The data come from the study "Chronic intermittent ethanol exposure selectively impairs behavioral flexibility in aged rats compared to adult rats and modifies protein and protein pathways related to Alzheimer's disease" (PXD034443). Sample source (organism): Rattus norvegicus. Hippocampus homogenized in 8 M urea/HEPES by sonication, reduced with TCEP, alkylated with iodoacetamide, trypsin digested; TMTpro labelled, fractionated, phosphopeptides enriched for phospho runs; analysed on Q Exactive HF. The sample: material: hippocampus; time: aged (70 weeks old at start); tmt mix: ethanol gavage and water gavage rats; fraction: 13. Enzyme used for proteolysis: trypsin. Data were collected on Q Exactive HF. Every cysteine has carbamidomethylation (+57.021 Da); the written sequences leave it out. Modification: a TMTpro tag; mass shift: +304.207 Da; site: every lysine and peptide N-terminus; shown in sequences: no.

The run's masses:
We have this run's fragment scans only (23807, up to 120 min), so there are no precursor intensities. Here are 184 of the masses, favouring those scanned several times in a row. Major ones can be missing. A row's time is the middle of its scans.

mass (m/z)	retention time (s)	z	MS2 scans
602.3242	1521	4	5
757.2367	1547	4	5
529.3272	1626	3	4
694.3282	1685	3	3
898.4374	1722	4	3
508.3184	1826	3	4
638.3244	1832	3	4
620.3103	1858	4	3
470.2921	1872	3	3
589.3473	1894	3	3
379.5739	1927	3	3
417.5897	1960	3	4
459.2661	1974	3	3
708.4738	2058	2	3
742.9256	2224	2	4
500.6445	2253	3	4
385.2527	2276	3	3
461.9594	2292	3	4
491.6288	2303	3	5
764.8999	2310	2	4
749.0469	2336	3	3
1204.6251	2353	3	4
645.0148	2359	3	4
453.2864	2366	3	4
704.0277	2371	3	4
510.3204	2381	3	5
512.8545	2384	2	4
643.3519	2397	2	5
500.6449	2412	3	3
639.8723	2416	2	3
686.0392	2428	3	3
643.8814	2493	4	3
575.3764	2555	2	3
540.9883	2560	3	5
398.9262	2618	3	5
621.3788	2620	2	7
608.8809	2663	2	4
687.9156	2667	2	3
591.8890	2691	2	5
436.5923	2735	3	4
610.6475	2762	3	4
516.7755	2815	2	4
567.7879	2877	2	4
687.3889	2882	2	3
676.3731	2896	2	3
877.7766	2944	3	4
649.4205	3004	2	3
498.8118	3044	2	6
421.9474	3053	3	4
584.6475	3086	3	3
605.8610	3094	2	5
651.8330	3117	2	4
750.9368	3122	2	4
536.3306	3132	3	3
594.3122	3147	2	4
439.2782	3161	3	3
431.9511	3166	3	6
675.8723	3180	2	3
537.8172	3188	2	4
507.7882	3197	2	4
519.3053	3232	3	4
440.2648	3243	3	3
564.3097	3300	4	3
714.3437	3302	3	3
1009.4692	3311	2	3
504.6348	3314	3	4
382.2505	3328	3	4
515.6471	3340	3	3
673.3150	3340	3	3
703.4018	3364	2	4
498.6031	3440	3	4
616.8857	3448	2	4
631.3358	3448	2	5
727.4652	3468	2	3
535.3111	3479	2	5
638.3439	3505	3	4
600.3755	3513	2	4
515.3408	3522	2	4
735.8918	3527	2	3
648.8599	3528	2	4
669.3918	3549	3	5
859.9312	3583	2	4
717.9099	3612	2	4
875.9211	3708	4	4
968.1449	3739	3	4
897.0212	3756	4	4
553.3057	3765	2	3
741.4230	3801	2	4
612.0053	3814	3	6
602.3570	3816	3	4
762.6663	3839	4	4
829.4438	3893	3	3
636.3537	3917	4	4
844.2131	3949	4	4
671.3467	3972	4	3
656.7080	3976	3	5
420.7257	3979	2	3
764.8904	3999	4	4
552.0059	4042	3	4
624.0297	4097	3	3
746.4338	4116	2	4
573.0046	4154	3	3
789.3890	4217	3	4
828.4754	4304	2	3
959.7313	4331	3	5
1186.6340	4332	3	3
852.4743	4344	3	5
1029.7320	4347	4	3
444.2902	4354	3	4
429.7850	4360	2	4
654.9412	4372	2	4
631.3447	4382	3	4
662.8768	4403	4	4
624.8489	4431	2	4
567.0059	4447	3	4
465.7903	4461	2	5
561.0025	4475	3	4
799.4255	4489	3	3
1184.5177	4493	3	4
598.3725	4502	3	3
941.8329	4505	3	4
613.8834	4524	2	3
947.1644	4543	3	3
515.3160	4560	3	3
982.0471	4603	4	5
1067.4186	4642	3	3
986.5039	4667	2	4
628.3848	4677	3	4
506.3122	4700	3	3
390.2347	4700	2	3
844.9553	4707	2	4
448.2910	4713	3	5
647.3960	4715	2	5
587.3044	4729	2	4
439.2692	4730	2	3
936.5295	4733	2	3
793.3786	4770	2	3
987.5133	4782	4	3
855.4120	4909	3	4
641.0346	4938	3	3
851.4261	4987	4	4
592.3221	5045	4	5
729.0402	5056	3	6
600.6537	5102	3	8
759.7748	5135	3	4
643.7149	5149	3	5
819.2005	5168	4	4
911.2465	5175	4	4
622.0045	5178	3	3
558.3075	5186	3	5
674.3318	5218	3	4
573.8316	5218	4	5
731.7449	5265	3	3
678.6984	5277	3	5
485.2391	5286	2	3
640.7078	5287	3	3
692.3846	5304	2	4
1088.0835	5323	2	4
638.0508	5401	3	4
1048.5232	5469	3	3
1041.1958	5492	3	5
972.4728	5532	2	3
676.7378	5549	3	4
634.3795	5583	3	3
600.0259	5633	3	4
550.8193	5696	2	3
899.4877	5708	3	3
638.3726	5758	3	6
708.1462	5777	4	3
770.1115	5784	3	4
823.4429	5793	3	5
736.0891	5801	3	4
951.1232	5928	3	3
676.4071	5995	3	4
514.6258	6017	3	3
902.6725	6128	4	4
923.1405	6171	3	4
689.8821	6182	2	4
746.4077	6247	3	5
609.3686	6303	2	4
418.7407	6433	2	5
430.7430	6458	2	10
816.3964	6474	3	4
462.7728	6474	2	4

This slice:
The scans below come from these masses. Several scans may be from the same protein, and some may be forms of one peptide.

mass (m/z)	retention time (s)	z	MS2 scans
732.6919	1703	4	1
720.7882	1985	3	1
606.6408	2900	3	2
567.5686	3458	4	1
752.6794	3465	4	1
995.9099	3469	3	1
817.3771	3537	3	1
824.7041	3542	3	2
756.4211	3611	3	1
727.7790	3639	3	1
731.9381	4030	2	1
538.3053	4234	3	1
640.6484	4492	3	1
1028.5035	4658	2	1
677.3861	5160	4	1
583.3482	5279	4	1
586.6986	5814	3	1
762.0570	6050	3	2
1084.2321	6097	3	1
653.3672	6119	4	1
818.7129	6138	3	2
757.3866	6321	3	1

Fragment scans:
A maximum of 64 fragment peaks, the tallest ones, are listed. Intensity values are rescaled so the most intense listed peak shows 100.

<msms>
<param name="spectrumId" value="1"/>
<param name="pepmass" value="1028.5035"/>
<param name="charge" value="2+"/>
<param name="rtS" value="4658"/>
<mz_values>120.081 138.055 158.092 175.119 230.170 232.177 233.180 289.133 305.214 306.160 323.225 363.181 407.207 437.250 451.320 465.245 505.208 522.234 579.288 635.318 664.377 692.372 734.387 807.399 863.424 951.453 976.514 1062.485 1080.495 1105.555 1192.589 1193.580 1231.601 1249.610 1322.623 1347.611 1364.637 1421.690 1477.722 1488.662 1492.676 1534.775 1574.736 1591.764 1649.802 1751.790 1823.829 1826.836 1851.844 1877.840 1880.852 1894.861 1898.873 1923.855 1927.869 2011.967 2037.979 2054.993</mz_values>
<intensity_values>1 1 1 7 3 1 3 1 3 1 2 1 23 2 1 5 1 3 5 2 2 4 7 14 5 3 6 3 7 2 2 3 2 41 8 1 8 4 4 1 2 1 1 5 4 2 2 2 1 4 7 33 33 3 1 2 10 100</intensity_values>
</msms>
Peak assignments:
- 175.119: y1 +R
- 306.160: y2 +M
- 407.207: y3 +T
- 522.234: y4 +D
- 635.318: y5 +I
- 734.387: y6 +V
- 863.424: y7 +E
- 976.514: y8 +L
- 1105.555: y9 +E
- 1192.589: y10 +S
- 1249.610: y11 +G
- 1364.637: y12 +D
- 1477.722: y13 +L
- 1591.764: y14 +N
- 465.245: b1 +C
- 579.288: b2 +N
- 692.372: b3 +L
- 807.399: b4 +D
- 951.453: b6 +GS
- 1080.495: b7 +E
- 1193.580: b8 +L
- 1322.623: b9 +E
- 1421.690: b10 +V
- 1534.775: b11 +I
- 1649.802: b12 +D
- 158.092: y1-NH3
- 289.133: y2-NH3
- 505.208: y4-NH3
- 1231.601: y11-H2O
- 1347.611: y12-NH3
- 1574.736: y14-NH3
- 1062.485: b7-H2O
- 437.250: a1
- 664.377: a3
- 305.214: intact tag
Shortlist:
1. CNLDGSELEVIDTMR: 0.99
Protein: Prolow-density lipoprotein receptor-related protein 1 (Lrp1, G3V928)

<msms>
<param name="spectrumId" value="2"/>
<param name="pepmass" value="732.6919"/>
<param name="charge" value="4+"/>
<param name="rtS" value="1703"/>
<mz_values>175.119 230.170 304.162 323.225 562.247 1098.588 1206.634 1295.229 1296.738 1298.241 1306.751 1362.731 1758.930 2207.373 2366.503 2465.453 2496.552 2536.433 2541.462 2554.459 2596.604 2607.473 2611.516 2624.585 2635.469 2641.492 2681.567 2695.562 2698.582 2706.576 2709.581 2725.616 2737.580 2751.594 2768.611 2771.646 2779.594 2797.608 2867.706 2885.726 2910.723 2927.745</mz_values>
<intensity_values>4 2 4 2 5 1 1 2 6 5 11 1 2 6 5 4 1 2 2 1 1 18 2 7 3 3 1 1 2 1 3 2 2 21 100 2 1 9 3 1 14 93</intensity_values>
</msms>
Peak assignments:
- 175.119: y1 +R
- 304.162: y2 +E
- 562.247: y4 +EE
- 1206.634: y7 +PKD
- 1362.731: y8 +R
- 1758.930: y12
- 2366.503: b10
- 2624.585: b12 +EE
- 2596.604: a12
- 2927.745: prec
Shortlist:
1. KKPLGERPKDEEER: 0.90
Protein: La-related protein 7 (Larp7, Q5XI01)

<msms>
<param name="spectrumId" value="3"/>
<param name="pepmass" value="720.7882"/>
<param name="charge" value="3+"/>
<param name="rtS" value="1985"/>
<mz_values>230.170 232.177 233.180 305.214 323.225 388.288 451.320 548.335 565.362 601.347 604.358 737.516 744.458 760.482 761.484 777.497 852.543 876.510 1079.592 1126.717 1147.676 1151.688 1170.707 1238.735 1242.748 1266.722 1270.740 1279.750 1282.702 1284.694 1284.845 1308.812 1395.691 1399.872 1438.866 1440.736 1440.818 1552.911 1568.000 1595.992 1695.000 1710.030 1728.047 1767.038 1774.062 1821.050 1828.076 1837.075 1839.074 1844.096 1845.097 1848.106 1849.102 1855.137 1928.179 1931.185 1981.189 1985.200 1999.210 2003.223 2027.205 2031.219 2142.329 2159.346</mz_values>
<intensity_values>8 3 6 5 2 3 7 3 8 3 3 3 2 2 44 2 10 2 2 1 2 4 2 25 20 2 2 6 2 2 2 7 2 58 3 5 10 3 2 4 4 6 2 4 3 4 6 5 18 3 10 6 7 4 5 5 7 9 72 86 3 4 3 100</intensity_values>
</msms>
Peak assignments:
- 451.320: y1 +K
- 565.362: y2 +N
- 761.484: y4 +PV
- 876.510: y5 +D
- 1308.812: y6 +K
- 737.516: b1 +K
- 852.543: b2 +D
- 1284.845: b3 +K
- 1399.872: b4 +D
- 1595.992: b6 +PV
- 1710.030: b7 +N
- 548.335: y2-NH3
- 744.458: y4-NH3
- 1568.000: a6
- 305.214: intact tag
Shortlist:
1. KDKDPVNK: 0.99
Protein: Small ribosomal subunit protein eS25 (Rps25, P62853)

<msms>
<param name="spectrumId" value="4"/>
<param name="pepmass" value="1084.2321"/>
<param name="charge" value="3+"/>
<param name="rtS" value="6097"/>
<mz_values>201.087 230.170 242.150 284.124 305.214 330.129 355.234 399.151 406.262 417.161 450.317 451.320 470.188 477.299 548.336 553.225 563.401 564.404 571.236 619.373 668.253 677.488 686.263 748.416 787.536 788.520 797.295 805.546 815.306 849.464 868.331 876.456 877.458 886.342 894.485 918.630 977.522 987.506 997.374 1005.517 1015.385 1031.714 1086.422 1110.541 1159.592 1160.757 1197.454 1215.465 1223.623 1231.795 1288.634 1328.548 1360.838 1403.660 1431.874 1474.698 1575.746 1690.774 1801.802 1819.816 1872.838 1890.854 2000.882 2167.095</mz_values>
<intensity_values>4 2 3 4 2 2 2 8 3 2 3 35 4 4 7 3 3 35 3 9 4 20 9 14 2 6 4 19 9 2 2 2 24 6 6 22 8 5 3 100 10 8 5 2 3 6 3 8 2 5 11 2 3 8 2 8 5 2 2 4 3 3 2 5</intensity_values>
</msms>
Peak assignments:
- 451.320: y1 +K
- 564.404: y2 +L
- 677.488: y3 +L
- 805.546: y4 +Q
- 918.630: y5 +I
- 1031.714: y6 +I
- 1160.757: y7 +E
- 1231.795: y8 +A
- 1360.838: y9 +E
- 1431.874: y10 +A
- 406.262: b1 +T
- 477.299: b2 +A
- 548.336: b3 +A
- 619.373: b4 +A
- 748.416: b5 +E
- 877.458: b6 +E
- 1005.517: b7 +Q
- 1159.592: b9 +PG
- 1288.634: b10 +E
- 1403.660: b11 +D
- 1474.698: b12 +A
- 1575.746: b13 +T
- 1690.774: b14 +D
- 1819.816: b15 +E
- 1890.854: b16 +A
- 787.536: y4-H2O
- 788.520: y4-NH3
- 987.506: b7-H2O
- 1801.802: b15-H2O
- 1872.838: b16-H2O
- 849.464: a6
- 977.522: a7
- 201.087: internal AE
- 242.150: internal IQ
- 284.124: internal PGE
- 330.129: internal AEE
- 355.234: internal IIQ
- 399.151: internal PGED
- 417.161: internal EDAT
- 470.188: internal PGEDA
- 571.236: internal PGEDAT
- 305.214: intact tag
Shortlist:
1. TAAAEEQPGEDATDEAEAEIIQLLK: 0.99
Protein: Tetratricopeptide repeat protein 19, mitochondrial (Ttc19, D4A6D7)

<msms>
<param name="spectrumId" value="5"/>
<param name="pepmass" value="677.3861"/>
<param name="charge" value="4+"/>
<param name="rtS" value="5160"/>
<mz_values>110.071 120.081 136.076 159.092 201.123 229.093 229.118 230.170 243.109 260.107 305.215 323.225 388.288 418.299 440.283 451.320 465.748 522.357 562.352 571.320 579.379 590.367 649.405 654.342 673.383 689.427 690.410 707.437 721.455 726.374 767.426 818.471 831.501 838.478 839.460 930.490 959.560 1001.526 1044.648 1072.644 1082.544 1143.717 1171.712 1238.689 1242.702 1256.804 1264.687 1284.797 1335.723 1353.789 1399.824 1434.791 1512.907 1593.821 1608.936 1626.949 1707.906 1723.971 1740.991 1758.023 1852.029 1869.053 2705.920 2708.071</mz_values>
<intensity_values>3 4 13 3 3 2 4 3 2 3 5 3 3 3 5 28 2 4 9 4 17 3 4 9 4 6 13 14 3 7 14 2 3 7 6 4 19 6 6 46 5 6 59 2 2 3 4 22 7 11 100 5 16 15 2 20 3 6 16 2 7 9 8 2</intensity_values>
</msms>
Peak assignments:
- 451.320: y1 +K
- 579.379: y2 +Q
- 707.437: y3 +Q
- 838.478: y4 +M
- 831.501: b5
- 959.560: b6 +Q
- 1072.644: b7 +L
- 1171.712: b8 +V
- 1284.797: b9 +I
- 1399.824: b10 +D
- 1512.907: b11 +L
- 1626.949: b12 +N
- 1740.991: b13 +N
- 1869.053: b14 +Q
- 562.352: y2-NH3
- 689.427: y3-H2O
- 690.410: y3-NH3
- 1608.936: b12-H2O
- 1723.971: b13-NH3
- 1852.029: b14-NH3
- 1044.648: a7
- 1143.717: a8
- 1256.804: a9
- 201.123: internal ID-CO
- 229.093: internal NN
- 229.118: internal ID
- 243.109: internal NQ
- 260.107: internal QM
- 305.215: intact tag
Shortlist:
1. RGELAQLVIDLNNQMQQK: 0.99
Protein: Autophagy-related protein 16-1 (Atg16l1, A0A0G2K9U6)
Probably co-isolated: GSYNLQDLLAQAK (3+, m/z 677.06): y2 522.357, y4 721.455, b4 726.374, b5 839.460, b7 1082.544

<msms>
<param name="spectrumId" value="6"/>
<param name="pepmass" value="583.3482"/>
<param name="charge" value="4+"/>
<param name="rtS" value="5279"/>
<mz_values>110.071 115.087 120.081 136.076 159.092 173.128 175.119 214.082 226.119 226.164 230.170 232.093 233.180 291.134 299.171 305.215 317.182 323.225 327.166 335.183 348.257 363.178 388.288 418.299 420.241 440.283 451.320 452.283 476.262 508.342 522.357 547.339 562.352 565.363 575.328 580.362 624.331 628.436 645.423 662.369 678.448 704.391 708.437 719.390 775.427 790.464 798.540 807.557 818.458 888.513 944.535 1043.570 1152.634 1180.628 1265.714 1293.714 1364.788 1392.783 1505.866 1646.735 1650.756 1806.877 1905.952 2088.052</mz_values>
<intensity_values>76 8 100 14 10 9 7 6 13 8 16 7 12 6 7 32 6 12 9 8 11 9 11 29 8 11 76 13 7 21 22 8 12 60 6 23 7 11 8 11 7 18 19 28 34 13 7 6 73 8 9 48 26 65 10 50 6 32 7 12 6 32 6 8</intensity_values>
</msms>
Peak assignments:
- 451.320: y1 +K
- 226.164: y1++
- 508.342: y2 +G
- 565.363: y3 +G
- 678.448: y4 +L
- 708.437: y10++
- 418.299: b1 +I
- 547.339: b2 +E
- 662.369: b3 +D
- 719.390: b4 +G
- 818.458: b5 +V
- 1043.570: b7 +PQ
- 1180.628: b8 +H
- 1293.714: b9 +L
- 1392.783: b10 +V
- 1505.866: b11 +L
- 790.464: a5
- 1152.634: a8
- 1265.714: a9
- 1364.788: a10
- 226.119: internal PQ
- 363.178: internal PQH
- 476.262: internal PQHL
- 575.328: internal PQHLV
- 110.071: H immonium
- 120.081: F immonium
- 305.215: intact tag
Shortlist:
1. IEDGVPQHLVLFLGGK: 0.99
Protein: Collagen alpha-3(VI) chain (Col6a3, A0A8I6AHL9)

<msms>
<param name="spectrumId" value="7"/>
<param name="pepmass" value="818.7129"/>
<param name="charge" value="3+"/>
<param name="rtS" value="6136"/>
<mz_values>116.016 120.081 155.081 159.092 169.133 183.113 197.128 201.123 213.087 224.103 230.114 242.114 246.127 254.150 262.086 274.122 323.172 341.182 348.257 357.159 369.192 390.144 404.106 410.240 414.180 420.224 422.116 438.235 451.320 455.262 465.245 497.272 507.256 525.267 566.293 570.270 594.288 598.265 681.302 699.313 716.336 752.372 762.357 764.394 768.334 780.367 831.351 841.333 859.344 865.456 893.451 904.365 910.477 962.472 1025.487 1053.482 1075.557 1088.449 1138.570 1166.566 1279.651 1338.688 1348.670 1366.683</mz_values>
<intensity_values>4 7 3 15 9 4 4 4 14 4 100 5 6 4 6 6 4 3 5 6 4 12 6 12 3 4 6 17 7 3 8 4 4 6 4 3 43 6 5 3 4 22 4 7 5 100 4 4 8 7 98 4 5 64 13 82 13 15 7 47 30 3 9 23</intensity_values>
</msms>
Peak assignments:
- 230.114: y2 +PN
- 390.144: y3 +C
- 904.365: y8
- 1088.449: y10 +PS
- 465.245: b1 +C
- 594.288: b2 +E
- 780.367: b3 +W
- 893.451: b4 +L
- 1053.482: b5 +C
- 1166.566: b6 +L
- 1279.651: b7 +L
- 1366.683: b8 +S
- 213.087: y2-NH3
- 762.357: b3-H2O
- 1348.670: b8-H2O
- 566.293: a2
- 752.372: a3
- 865.456: a4
- 1025.487: a5
- 1138.570: a6
- 1338.688: a8
- 155.081: internal GP
- 169.133: internal PV-CO
- 183.113: internal LS-H2O
- 197.128: internal PV
- 201.123: internal LS
- 224.103: internal PSG-H2O
- 242.114: internal PSG
- 246.127: internal LC-CO
- 254.150: internal GPV
- 262.086: internal CT
- 274.122: internal LC
- 341.182: internal SGPV
- 357.159: internal PVC
- 404.106: internal CTC-H2O
- 414.180: internal GPVC
- 422.116: internal CTC
- 438.235: internal PSGPV
- 598.265: internal PSGPVC
- 159.092: W immonium
Shortlist:
1. CEWLCLLSPSGPVCTCPN: 0.99
Protein: Prolow-density lipoprotein receptor-related protein 1 (Lrp1, G3V928)

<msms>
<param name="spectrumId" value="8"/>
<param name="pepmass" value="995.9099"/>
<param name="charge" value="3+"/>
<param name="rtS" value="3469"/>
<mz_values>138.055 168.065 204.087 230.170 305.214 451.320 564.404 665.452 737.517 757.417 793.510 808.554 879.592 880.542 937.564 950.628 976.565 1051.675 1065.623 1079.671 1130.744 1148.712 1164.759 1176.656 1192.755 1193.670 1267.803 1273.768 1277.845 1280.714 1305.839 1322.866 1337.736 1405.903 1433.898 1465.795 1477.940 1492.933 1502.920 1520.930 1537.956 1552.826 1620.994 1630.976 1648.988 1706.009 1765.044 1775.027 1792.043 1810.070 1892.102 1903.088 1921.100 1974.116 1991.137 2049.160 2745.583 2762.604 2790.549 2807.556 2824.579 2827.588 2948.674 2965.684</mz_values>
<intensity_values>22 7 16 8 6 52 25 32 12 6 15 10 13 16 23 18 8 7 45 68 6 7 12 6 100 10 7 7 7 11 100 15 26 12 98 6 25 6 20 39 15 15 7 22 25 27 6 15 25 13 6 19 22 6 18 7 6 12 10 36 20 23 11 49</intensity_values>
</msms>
Peak assignments:
- 451.320: y1 +K
- 564.404: y2 +L
- 665.452: y3 +T
- 793.510: y4 +Q
- 880.542: y5 +S
- 937.564: y6 +G
- 1065.623: y8 +AG
- 1280.714: y10 +SQ
- 1337.736: y11 +G
- 1465.795: y12 +Q
- 1552.826: y13 +S
- 737.517: b1 +K
- 808.554: b2 +A
- 879.592: b3 +A
- 950.628: b4 +A
- 1079.671: b5 +E
- 1192.755: b6 +L
- 1305.839: b7 +L
- 1433.898: b8 +Q
- 1520.930: b9 +S
- 1648.988: b10 +Q
- 1706.009: b11 +G
- 1921.100: b13 +SQ
- 2049.160: b15 +AG
- 1176.656: y9-NH3
- 1502.920: b9-H2O
- 1630.976: b10-H2O
- 1775.027: b12-H2O
- 1903.088: b13-H2O
- 1974.116: b14-H2O
- 1051.675: a5
- 1164.759: a6
- 1277.845: a7
- 1405.903: a8
- 1492.933: a9
- 1620.994: a10
- 305.214: intact tag
Shortlist:
1. KAAAELLQSQGSQAGGSQTLK: 0.99
Protein: a variant or close relative of Septin-11 (Septin11, B3GNI6)

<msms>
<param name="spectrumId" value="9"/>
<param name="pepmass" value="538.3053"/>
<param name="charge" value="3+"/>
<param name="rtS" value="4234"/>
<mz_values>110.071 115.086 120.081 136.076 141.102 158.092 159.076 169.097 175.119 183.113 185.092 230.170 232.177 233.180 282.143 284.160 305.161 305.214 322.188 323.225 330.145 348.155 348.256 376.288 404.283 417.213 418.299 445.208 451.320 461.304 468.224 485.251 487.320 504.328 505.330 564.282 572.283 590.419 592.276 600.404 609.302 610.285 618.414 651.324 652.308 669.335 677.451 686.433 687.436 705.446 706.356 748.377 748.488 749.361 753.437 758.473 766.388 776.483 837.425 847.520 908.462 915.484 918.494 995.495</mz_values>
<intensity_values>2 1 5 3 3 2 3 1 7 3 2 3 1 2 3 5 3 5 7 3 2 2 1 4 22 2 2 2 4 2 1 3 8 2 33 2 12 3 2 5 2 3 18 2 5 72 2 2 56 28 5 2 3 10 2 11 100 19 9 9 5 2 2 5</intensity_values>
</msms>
Peak assignments:
- 175.119: y1 +R
- 322.188: y2 +F
- 485.251: y3 +Y
- 572.283: y4 +S
- 669.335: y5 +P
- 766.388: y6 +P
- 837.425: y7 +A
- 908.462: y8 +A
- 995.495: y9 +S
- 404.283: b1 +V
- 505.330: b2 +T
- 618.414: b3 +L
- 705.446: b4 +S
- 776.483: b5 +A
- 847.520: b6 +A
- 158.092: y1-NH3
- 305.161: y2-NH3
- 468.224: y3-NH3
- 651.324: y5-H2O
- 652.308: y5-NH3
- 748.377: y6-H2O
- 749.361: y6-NH3
- 487.320: b2-H2O
- 600.404: b3-H2O
- 687.436: b4-H2O
- 758.473: b5-H2O
- 376.288: a1
- 590.419: a3
- 677.451: a4
- 748.488: a5
- 141.102: internal AP-CO
- 159.076: internal SA
- 169.097: internal AP
- 185.092: internal PS
- 282.143: internal PPS
- 330.145: internal PSY-H2O
- 348.155: internal PSY
- 445.208: internal PPSY
- 592.276: internal PPSYF
- 120.081: F immonium
- 136.076: Y immonium
- 305.214: intact tag
Shortlist:
1. VTLSAAPPSYFR: 0.99
Protein: Spondin-1 (Spon1, P35446)

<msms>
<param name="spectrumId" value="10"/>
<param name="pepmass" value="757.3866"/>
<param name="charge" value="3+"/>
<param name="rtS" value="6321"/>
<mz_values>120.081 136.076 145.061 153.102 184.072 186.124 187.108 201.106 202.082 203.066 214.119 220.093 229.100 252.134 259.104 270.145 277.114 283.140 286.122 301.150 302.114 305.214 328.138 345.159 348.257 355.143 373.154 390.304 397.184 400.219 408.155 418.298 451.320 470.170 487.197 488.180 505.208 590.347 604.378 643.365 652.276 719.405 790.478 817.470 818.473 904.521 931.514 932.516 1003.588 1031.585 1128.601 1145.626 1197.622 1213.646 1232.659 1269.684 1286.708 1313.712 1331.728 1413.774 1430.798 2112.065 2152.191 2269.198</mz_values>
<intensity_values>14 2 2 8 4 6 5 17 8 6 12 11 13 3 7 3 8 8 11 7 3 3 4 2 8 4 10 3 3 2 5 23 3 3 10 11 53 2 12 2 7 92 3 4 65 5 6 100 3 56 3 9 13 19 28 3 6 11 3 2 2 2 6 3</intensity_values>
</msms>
Peak assignments:
- 220.093: y2 +SN
- 277.114: y3 +G
- 408.155: y4 +M
- 505.208: y5 +P
- 652.276: y6 +F
- 418.298: b1 +I
- 604.378: b2 +W
- 719.405: b3 +D
- 818.473: b4 +V
- 932.516: b5 +N
- 1031.585: b6 +V
- 1145.626: b7 +N
- 1232.659: b8 +S
- 1331.728: b9 +V
- 1430.798: b10 +V
- 202.082: y2-H2O
- 203.066: y2-NH3
- 259.104: y3-H2O
- 487.197: y5-H2O
- 488.180: y5-NH3
- 1128.601: b7-NH3
- 1313.712: b9-H2O
- 1413.774: b10-NH3
- 390.304: a1
- 790.478: a4
- 904.521: a5
- 1003.588: a6
- 145.061: internal GS
- 186.124: internal VN-CO
- 187.108: internal SV
- 201.106: internal PM-CO
- 214.119: internal VN
- 229.100: internal PM
- 283.140: internal VNS-H2O
- 286.122: internal PMG
- 301.150: internal VNS
- 302.114: internal WD
- 373.154: internal PMGS
- 400.219: internal VNSV
- 120.081: F immonium
- 305.214: intact tag
Shortlist:
1. IWDVNVNSVVSTFPMGSN: 0.99
Protein: WD repeat-containing protein 1 (Wdr1, Q5RKI0)

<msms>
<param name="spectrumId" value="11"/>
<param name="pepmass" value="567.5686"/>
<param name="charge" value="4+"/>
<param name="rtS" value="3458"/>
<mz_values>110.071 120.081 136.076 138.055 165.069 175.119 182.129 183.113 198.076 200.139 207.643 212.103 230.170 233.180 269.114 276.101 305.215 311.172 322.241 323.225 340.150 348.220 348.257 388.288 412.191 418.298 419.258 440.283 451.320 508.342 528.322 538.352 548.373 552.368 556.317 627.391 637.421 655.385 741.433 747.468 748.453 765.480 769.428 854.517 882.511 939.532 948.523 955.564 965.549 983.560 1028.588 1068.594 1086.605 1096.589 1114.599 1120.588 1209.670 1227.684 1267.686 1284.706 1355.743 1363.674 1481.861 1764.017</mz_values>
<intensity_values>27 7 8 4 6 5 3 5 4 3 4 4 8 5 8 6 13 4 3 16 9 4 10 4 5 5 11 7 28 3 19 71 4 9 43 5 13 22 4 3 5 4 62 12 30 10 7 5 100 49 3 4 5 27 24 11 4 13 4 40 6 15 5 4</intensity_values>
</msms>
Peak assignments:
- 451.320: y1 +K
- 538.352: y2 +S
- 637.421: y3 +V
- 765.480: y4 +Q
- 419.258: b2 +GG
- 556.317: b3 +H
- 655.385: b4 +V
- 769.428: b5 +N
- 882.511: b6 +L
- 983.560: b7 +T
- 1114.599: b8 +M
- 1227.684: b9 +L
- 1284.706: b10 +G
- 1355.743: b11 +A
- 747.468: y4-H2O
- 748.453: y4-NH3
- 965.549: b7-H2O
- 1096.589: b8-H2O
- 1209.670: b9-H2O
- 1267.686: b10-NH3
- 528.322: a3
- 627.391: a4
- 741.433: a5
- 854.517: a6
- 955.564: a7
- 1086.605: a8
- 276.101: internal M(+15.99)Q
- 110.071: H immonium
- 305.215: intact tag
Shortlist:
1. GGHVNLTMLGAM(+15.99)QVSK: 0.98
Protein: Succinyl-CoA:3-ketoacid coenzyme A transferase 1, mitochondrial (Oxct1, B2GV06)

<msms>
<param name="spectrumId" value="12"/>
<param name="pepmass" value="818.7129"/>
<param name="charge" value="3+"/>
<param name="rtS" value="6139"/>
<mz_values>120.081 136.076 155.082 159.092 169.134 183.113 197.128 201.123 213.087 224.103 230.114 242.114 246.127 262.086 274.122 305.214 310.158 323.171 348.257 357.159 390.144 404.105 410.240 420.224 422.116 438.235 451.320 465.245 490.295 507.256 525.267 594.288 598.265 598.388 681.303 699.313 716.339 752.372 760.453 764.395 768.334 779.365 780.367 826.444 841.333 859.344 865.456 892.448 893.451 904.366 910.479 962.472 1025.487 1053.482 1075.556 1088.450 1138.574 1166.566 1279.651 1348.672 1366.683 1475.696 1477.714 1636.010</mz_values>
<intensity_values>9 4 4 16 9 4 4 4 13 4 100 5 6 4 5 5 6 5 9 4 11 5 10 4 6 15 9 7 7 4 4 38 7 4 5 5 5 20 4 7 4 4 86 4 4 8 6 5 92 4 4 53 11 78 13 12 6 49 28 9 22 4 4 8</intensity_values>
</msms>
The same precursor as scan 7 and at about the same time. Shared peaks include that scan's b5, b6, b7, b8, y2, y3, y8 and y10.
Peak assignments:
- 230.114: y2 +PN
- 390.144: y3 +C
- 904.366: y8
- 1088.450: y10 +PS
- 465.245: b1 +C
- 594.288: b2 +E
- 780.367: b3 +W
- 893.451: b4 +L
- 1053.482: b5 +C
- 1166.566: b6 +L
- 1279.651: b7 +L
- 1366.683: b8 +S
- 213.087: y2-NH3
- 1348.672: b8-H2O
- 752.372: a3
- 865.456: a4
- 1025.487: a5
- 1138.574: a6
- 155.082: internal GP
- 169.134: internal PV-CO
- 183.113: internal LS-H2O
- 197.128: internal PV
- 201.123: internal LS
- 224.103: internal PSG-H2O
- 242.114: internal PSG
- 246.127: internal LC-CO
- 262.086: internal CT
- 274.122: internal LC
- 357.159: internal PVC
- 404.105: internal CTC-H2O
- 422.116: internal CTC
- 438.235: internal PSGPV
- 598.265: internal PSGPVC
- 159.092: W immonium
- 305.214: intact tag
Shortlist:
1. CEWLCLLSPSGPVCTCPN: 0.99
Protein: Prolow-density lipoprotein receptor-related protein 1 (Lrp1, G3V928)

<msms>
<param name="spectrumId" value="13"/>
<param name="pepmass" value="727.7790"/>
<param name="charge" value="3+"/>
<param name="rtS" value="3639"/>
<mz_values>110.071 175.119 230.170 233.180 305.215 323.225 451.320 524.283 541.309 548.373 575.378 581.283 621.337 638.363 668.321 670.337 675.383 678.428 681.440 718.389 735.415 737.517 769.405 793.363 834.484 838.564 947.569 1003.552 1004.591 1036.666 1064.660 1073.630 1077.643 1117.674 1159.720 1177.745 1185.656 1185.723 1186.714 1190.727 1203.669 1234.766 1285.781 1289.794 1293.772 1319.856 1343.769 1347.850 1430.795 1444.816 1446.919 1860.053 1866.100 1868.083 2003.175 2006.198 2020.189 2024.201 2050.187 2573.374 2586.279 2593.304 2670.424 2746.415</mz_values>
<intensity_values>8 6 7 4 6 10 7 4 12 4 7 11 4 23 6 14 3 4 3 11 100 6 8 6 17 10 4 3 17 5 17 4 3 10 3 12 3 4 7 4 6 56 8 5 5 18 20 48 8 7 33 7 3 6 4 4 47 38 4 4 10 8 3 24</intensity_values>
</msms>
Peak assignments:
- 175.119: y1 +R
- 541.309: y5
- 638.363: y6 +P
- 735.415: y7 +P
- 834.484: y8 +V
- 947.569: y9 +I
- 1004.591: y10 +G
- 1117.674: y11 +L
- 1343.769: y13 +PE
- 1444.816: y14 +T
- 737.517: b1 +K
- 838.564: b2 +T
- 1064.660: b4 +PE
- 1177.745: b5 +L
- 1234.766: b6 +G
- 1347.850: b7 +I
- 1446.919: b8 +V
- 524.283: y5-NH3
- 621.337: y6-NH3
- 718.389: y7-NH3
- 1036.666: a4
- 1319.856: a7
- 305.215: intact tag
Shortlist:
1. KTPELGIVPPPPTAR: 0.99
Protein: DENN domain containing 1A (Dennd1a, A0ABK0LPF5)

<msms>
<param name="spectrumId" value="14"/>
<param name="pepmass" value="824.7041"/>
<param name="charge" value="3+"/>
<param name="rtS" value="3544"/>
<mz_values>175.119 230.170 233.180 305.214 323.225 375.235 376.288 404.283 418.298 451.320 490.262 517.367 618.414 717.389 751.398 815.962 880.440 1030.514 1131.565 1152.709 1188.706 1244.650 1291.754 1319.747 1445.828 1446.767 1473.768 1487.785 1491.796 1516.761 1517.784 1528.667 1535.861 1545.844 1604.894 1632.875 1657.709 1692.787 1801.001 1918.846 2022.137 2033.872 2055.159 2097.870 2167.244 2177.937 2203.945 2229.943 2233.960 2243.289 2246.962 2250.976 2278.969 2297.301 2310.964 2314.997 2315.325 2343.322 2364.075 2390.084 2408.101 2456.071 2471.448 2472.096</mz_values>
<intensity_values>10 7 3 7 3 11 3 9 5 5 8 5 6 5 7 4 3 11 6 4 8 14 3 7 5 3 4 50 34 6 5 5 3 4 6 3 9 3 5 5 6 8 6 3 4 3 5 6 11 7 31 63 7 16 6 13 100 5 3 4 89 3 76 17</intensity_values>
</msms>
Peak assignments: no assignments
Shortlist: unassigned

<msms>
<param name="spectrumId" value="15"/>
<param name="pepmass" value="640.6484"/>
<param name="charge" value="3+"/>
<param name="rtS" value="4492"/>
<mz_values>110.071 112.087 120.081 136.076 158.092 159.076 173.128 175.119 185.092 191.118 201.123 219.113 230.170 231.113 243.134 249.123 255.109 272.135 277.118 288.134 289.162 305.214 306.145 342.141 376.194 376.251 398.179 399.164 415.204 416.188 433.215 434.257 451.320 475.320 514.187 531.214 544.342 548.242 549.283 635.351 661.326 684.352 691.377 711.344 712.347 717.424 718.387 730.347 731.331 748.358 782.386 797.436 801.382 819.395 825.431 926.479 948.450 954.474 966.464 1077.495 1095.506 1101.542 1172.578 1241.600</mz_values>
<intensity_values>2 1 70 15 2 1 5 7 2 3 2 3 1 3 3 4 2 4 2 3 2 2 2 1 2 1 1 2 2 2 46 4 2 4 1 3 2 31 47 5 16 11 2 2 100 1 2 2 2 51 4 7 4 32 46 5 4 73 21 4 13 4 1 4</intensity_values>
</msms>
Peak assignments:
- 175.119: y1 +R
- 289.162: y2 +N
- 376.194: y3 +S
- 433.215: y4 +G
- 548.242: y5 +D
- 661.326: y6 +L
- 748.358: y7 +S
- 819.395: y8 +A
- 966.464: y9 +F
- 1095.506: y10 +E
- 434.257: b1 +E
- 549.283: b2 +D
- 712.347: b3 +Y
- 825.431: b4 +I
- 954.474: b5 +E
- 1101.542: b6 +F
- 1172.578: b7 +A
- 158.092: y1-NH3
- 272.135: y2-NH3
- 415.204: y4-H2O
- 416.188: y4-NH3
- 531.214: y5-NH3
- 730.347: y7-H2O
- 731.331: y7-NH3
- 801.382: y8-H2O
- 948.450: y9-H2O
- 1077.495: y10-H2O
- 1241.600: b8-H2O
- 684.352: a3
- 797.436: a4
- 926.479: a5
- 159.076: internal AS
- 173.128: internal SL-CO
- 191.118: internal FA-CO
- 201.123: internal SL
- 219.113: internal FA
- 243.134: internal IE
- 249.123: internal EF-CO
- 277.118: internal EF
- 288.134: internal FAS-H2O
- 306.145: internal FAS
- 112.087: R-NH3 immonium
- 120.081: F immonium
- 136.076: Y immonium
- 305.214: intact tag
Shortlist:
1. EDYIEFASLDGSNR: 0.99
Protein: Prolow-density lipoprotein receptor-related protein 1 (Lrp1, G3V928)

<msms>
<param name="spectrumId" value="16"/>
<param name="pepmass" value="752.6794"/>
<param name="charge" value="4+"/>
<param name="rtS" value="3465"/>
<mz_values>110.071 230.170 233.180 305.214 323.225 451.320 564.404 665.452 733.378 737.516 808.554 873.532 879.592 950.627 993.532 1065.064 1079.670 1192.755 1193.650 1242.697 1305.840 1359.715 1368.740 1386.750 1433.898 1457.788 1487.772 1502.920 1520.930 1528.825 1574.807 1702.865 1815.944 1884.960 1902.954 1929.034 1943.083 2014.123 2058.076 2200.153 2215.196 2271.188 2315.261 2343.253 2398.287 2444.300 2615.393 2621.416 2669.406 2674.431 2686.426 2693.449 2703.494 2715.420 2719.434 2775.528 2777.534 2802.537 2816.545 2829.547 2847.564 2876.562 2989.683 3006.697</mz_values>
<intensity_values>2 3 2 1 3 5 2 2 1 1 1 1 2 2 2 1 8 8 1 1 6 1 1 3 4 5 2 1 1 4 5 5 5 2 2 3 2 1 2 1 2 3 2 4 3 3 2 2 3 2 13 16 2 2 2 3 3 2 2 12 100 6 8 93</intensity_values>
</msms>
Peak assignments: no assignments
Shortlist: unidentified

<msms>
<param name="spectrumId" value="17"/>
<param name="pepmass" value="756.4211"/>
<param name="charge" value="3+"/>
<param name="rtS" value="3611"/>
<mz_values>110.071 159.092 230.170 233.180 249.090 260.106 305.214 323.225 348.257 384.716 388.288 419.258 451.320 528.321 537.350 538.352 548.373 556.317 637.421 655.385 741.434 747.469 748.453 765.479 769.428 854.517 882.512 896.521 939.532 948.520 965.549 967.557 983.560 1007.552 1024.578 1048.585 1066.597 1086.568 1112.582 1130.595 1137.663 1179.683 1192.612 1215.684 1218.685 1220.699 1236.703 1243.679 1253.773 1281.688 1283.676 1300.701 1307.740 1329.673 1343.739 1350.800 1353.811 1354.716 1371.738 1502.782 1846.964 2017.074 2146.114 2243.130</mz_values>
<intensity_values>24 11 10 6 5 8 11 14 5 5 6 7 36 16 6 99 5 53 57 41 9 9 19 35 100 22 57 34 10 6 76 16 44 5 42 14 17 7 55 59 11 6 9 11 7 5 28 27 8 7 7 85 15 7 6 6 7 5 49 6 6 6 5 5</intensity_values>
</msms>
The same neutral mass as scan 11, at another charge, but 3 min later. A modification may sit on another residue here, which would move the fragments between the two sites. The peaks in common include scan 11's b4, b5, b6, b7, y1, y2, y3 and y4.
Peak assignments:
- 451.320: y1 +K
- 538.352: y2 +S
- 637.421: y3 +V
- 765.479: y4 +Q
- 896.521: y5 +M
- 967.557: y6 +A
- 1024.578: y7 +G
- 1137.663: y8 +L
- 419.258: b2 +GG
- 556.317: b3 +H
- 655.385: b4 +V
- 769.428: b5 +N
- 882.512: b6 +L
- 983.560: b7 +T
- 1130.595: b8 +M(+15.99)
- 1243.679: b9 +L
- 1300.701: b10 +G
- 1371.738: b11 +A
- 1502.782: b12 +M
- 747.469: y4-H2O
- 748.453: y4-NH3
- 1007.552: y7-NH3
- 1220.699: y9-CH4SO
- 965.549: b7-H2O
- 1066.597: b8-CH4SO
- 1112.582: b8-H2O
- 1179.683: b9-CH4SO
- 1236.703: b10-CH4SO
- 1283.676: b10-NH3
- 1307.740: b11-CH4SO
- 1354.716: b11-NH3
- 528.321: a3
- 741.434: a5
- 854.517: a6
- 1215.684: a9
- 1343.739: a11
- 249.090: internal TM(+15.99)
- 260.106: internal MQ
- 110.071: H immonium
- 305.214: intact tag
Shortlist:
1. GGHVNLTM(+15.99)LGAMQVSK: 0.99
Protein: Succinyl-CoA:3-ketoacid coenzyme A transferase 1, mitochondrial (Oxct1, B2GV06)

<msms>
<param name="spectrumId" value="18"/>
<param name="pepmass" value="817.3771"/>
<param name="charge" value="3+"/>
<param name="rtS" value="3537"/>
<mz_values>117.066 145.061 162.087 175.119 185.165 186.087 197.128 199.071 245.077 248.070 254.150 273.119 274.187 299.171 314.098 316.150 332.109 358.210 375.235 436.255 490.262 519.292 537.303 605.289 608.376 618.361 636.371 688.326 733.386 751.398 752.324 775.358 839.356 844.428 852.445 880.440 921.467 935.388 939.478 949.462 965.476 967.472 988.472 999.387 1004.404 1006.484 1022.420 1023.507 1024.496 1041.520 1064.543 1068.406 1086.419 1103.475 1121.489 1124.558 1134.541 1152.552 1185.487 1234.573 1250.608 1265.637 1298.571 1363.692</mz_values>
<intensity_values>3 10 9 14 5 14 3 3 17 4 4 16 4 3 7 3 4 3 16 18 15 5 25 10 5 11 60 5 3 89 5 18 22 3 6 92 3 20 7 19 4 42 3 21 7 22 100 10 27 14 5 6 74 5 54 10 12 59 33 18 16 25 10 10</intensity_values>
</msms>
Peak assignments:
- 175.119: y1 +R
- 274.187: y2 +V
- 375.235: y3 +T
- 490.262: y4 +D
- 605.289: y5 +D
- 752.324: y6 +M(+15.99)
- 839.356: y7 +S
- 999.387: y8 +C
- 1086.419: y9 +S
- 1185.487: y10 +V
- 1298.571: y11 +L
- 436.255: b1 +M
- 537.303: b2 +T
- 636.371: b3 +V
- 751.398: b4 +D
- 880.440: b5 +E
- 967.472: b6 +S
- 1024.496: b7 +G
- 1152.552: b8 +Q
- 1265.637: b9 +L
- 358.210: y3-NH3
- 688.326: y6-CH4SO
- 775.358: y7-CH4SO
- 935.388: y8-CH4SO
- 1022.420: y9-CH4SO
- 1068.406: y9-H2O
- 1121.489: y10-CH4SO
- 1234.573: y11-CH4SO
- 519.292: b2-H2O
- 618.361: b3-H2O
- 733.386: b4-H2O
- 949.462: b6-H2O
- 1006.484: b7-H2O
- 1134.541: b8-H2O
- 608.376: a3
- 852.445: a5
- 939.478: a6
- 1124.558: a8
- 117.066: internal SG-CO
- 145.061: internal SG
- 186.087: internal GQ
- 245.077: internal DE
- 248.070: internal SC
- 273.119: internal SGQ
- 299.171: internal GQL
- 314.098: internal DES-H2O
- 316.150: internal TVD
- 332.109: internal DES
Shortlist:
1. MTVDESGQLVSCSM(+15.99)DDTVR: 0.99
Protein: WD repeat-containing protein 1 (Wdr1, Q5RKI0)

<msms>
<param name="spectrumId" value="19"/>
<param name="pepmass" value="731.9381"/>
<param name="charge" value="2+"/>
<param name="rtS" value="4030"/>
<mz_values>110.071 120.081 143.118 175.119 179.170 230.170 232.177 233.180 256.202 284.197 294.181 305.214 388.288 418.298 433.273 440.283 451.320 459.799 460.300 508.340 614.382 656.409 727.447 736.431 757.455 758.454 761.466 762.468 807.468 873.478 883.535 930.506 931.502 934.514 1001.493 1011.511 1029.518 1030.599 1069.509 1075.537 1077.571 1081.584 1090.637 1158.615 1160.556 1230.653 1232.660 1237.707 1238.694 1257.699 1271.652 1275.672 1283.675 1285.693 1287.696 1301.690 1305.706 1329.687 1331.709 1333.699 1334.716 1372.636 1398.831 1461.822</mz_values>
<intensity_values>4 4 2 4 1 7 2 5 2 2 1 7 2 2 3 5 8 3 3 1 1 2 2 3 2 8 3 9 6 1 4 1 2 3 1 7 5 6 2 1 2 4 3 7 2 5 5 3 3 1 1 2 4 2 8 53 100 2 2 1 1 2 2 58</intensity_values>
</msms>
Peak assignments:
- 175.119: y1 +R
- 656.409: y6
- 727.447: y7 +A
- 883.535: y9 +GV
- 1030.599: y10 +F
- 433.273: b1 +Q
- 736.431: b4 +FGV
- 807.468: b5 +A
- 120.081: F immonium
- 305.214: intact tag
Shortlist:
1. QFGVAPLTVAR: 0.90
Protein: Collagen alpha-3(VI) chain (Col6a3, A0A8I6AHL9)

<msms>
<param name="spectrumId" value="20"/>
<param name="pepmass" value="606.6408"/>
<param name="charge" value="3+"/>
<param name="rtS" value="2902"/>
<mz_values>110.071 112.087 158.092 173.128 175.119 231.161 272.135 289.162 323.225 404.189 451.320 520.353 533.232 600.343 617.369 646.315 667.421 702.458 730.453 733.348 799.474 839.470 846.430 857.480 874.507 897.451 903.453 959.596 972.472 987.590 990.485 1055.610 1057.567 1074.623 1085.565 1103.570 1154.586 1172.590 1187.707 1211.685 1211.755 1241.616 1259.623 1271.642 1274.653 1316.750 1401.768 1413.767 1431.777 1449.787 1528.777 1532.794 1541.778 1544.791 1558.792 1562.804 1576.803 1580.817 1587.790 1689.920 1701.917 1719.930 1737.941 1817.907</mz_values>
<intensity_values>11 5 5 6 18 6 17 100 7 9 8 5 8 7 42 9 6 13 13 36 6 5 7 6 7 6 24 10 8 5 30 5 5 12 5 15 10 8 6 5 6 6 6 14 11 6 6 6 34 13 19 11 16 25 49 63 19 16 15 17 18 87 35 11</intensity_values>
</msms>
Peak assignments:
- 175.119: y1 +R
- 289.162: y2 +N
- 404.189: y3 +D
- 533.232: y4 +E
- 646.315: y5 +L
- 733.348: y6 +S
- 846.430: y7 +I
- 903.453: y8 +G
- 990.485: y9 +S
- 1103.570: y10 +I
- 231.161: b1++ +R
- 1085.565: b7
- 1172.590: b8 +S
- 158.092: y1-NH3
- 272.135: y2-NH3
- 1259.623: y12-H3PO4
- 617.369: b3-H3PO4
- 730.453: b4-H3PO4
- 897.451: b5-H2O
- 874.507: b6-H3PO4
- 987.590: b7-H3PO4
- 1074.623: b8-H3PO4
- 1154.586: b8-H2O
- 1187.707: b9-H3PO4
- 1316.750: b10-H3PO4
- 1431.777: b11-H3PO4
- 520.353: a2
- 1057.567: a7
- 1817.907: prec
- 112.087: R-NH3 immonium
Shortlist:
1. RSS(+79.97)ISGISLEDNR: 0.75
2. RS(+79.97)SISGISLEDNR: 0.25
Same sequence; the site is what is uncertain.
Protein: PDZ and LIM domain protein 4 (Pdlim4, P36202)

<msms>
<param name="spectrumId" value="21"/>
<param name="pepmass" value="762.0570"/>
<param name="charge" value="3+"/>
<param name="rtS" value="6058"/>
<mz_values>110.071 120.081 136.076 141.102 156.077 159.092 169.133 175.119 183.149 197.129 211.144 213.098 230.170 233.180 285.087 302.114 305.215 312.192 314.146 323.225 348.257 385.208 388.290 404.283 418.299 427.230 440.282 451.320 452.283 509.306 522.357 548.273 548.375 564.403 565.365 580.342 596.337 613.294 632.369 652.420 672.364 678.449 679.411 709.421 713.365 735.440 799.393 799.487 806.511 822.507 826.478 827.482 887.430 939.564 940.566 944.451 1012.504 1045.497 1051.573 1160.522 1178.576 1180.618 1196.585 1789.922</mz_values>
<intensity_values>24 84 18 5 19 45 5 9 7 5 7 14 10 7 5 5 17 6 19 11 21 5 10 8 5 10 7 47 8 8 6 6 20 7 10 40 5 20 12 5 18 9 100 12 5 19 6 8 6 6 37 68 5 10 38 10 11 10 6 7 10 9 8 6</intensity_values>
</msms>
Peak assignments:
- 156.077: y1 +H
- 213.098: y2 +G
- 314.146: y3 +T
- 427.230: y4 +I
- 613.294: y6 +GE
- 799.393: y8 +SV
- 452.283: b1 +F
- 509.306: b2 +G
- 580.342: b3 +A
- 679.411: b4 +V
- 826.478: b5 +F
- 939.564: b6 +L
- 302.114: internal WD
- 110.071: H immonium
- 120.081: F immonium
- 159.092: W immonium
- 305.215: intact tag
Shortlist:
1. FGAVFLWDTGSSVGEITGH: 0.99
Protein: WD repeat-containing protein 1 (Wdr1, Q5RKI0)

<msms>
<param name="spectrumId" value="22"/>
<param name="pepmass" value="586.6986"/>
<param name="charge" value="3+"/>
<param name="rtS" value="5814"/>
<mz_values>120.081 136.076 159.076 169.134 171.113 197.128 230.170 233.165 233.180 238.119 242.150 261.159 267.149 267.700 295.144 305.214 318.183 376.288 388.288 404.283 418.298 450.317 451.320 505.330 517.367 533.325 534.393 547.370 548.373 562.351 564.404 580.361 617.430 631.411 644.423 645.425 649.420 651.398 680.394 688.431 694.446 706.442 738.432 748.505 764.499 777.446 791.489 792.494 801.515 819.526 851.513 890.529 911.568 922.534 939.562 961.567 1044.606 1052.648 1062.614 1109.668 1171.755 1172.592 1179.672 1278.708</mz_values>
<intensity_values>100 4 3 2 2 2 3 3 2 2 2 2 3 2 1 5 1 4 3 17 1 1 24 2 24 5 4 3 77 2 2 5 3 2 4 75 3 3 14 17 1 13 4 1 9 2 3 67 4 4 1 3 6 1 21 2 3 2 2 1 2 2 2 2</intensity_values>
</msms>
Peak assignments:
- 451.320: y1 +K
- 548.373: y2 +P
- 649.420: y3 +T
- 706.442: y4 +G
- 819.526: y5 +L
- 404.283: b1 +V
- 517.367: b2 +L
- 645.425: b3 +Q
- 792.494: b4 +F
- 939.562: b5 +F
- 1052.648: b6 +L
- 1109.668: b7 +G
- 631.411: y3-H2O
- 688.431: y4-H2O
- 801.515: y5-H2O
- 922.534: b5-NH3
- 376.288: a1
- 617.430: a3
- 764.499: a4
- 911.568: a5
- 159.076: internal GT
- 171.113: internal LG
- 233.165: internal FL-CO
- 242.150: internal LQ
- 261.159: internal FL
- 267.149: internal FF-CO
- 295.144: internal FF
- 318.183: internal FLG
- 120.081: F immonium
- 305.214: intact tag
Shortlist:
1. VLQFFLGTPK: 0.99
Protein: Endoplasmic reticulum transmembrane helix translocase (Atp13a1, A6KAB6)

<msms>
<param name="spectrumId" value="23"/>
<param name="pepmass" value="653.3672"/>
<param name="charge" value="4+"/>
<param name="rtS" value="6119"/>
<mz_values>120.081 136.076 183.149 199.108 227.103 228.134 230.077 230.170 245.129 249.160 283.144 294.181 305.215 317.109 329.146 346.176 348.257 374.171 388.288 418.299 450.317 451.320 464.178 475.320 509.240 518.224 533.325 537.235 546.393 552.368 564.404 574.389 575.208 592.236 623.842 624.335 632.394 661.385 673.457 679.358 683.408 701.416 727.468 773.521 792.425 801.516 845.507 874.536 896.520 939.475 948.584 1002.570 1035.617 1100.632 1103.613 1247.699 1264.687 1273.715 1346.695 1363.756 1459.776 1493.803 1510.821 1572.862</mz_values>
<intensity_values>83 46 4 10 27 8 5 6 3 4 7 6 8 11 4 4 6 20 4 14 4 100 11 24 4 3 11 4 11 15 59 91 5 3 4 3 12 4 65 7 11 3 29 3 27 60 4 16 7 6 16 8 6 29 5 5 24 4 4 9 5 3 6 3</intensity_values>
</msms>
Peak assignments:
- 451.320: y1 +K
- 564.404: y2 +L
- 727.468: y3 +Y
- 874.536: y4 +F
- 1100.632: y6 +PE
- 1247.699: y7 +F
- 418.299: b1 +I
- 475.320: b2 +G
- 574.389: b3 +V
- 673.457: b4 +V
- 801.516: b5 +Q
- 948.584: b6 +F
- 1035.617: b7 +S
- 1264.687: b9 +ND
- 1363.756: b10 +V
- 1510.821: b11 +F
- 1493.803: b11-NH3
- 546.393: a3
- 773.521: a5
- 199.108: internal PE-CO
- 227.103: internal PE
- 228.134: internal VQ
- 230.077: internal ND
- 245.129: internal FP
- 317.109: internal SND
- 329.146: internal NDV
- 374.171: internal FPE
- 464.178: internal FSND
- 537.235: internal PEFY
- 120.081: F immonium
- 136.076: Y immonium
- 305.215: intact tag
Shortlist:
1. IGVVQFSNDVFPEFYLK: 0.99
Protein: Collagen alpha-3(VI) chain (Col6a3, A0A8I6AHL9)

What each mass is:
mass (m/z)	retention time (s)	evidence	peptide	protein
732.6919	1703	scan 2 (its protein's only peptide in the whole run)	KKPLGERPKDEEER	Larp7 (rests on one peptide)
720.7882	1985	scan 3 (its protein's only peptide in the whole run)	KDKDPVNK	Rps25 (rests on one peptide)
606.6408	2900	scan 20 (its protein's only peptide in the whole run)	RSS(+79.97)ISGISLEDNR (site uncertain)	Pdlim4 (rests on one peptide)
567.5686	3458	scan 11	GGHVNLTMLGAM(+15.99)QVSK	Oxct1
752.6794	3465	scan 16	no label	-
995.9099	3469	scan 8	KAAAELLQSQGSQAGGSQTLK	a variant or close relative of Septin11
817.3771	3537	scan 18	MTVDESGQLVSCSM(+15.99)DDTVR	Wdr1
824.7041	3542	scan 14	no label	-
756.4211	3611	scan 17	GGHVNLTM(+15.99)LGAMQVSK	Oxct1
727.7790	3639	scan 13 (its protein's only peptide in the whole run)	KTPELGIVPPPPTAR	Dennd1a (rests on one peptide)
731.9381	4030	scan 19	QFGVAPLTVAR	Col6a3
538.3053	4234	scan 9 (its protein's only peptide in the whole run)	VTLSAAPPSYFR	Spon1 (rests on one peptide)
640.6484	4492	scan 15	EDYIEFASLDGSNR	Lrp1
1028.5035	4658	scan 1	CNLDGSELEVIDTMR	Lrp1
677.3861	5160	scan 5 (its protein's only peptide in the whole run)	RGELAQLVIDLNNQMQQK	Atg16l1 (rests on one peptide)
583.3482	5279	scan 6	IEDGVPQHLVLFLGGK	Col6a3
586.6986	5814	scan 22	VLQFFLGTPK	Atp13a1
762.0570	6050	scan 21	FGAVFLWDTGSSVGEITGH	Wdr1
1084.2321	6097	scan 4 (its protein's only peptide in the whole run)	TAAAEEQPGEDATDEAEAEIIQLLK	Ttc19 (rests on one peptide)
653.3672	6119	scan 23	IGVVQFSNDVFPEFYLK	Col6a3
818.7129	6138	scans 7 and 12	CEWLCLLSPSGPVCTCPN	Lrp1
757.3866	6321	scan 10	IWDVNVNSVVSTFPMGSN	Wdr1

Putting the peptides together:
- Scans 1, 7, 12 and 15: 3 peptides of Prolow-density lipoprotein receptor-related protein 1 (Lrp1, G3V928). These scans cover residues 1770-1784, 3211-3224 and 4157-4174 of its 4545 residues.
- Scans 6, 19 and 23: 3 peptides of Collagen alpha-3(VI) chain (Col6a3, A0A8I6AHL9). These scans cover residues 1359-1369, 1473-1489 and 1534-1549 of its 3316 residues.
- Scans 10, 18 and 21: 3 peptides of WD repeat-containing protein 1 (Wdr1, Q5RKI0). These scans cover residues 127-145, 260-277 and 371-389 of its 606 residues.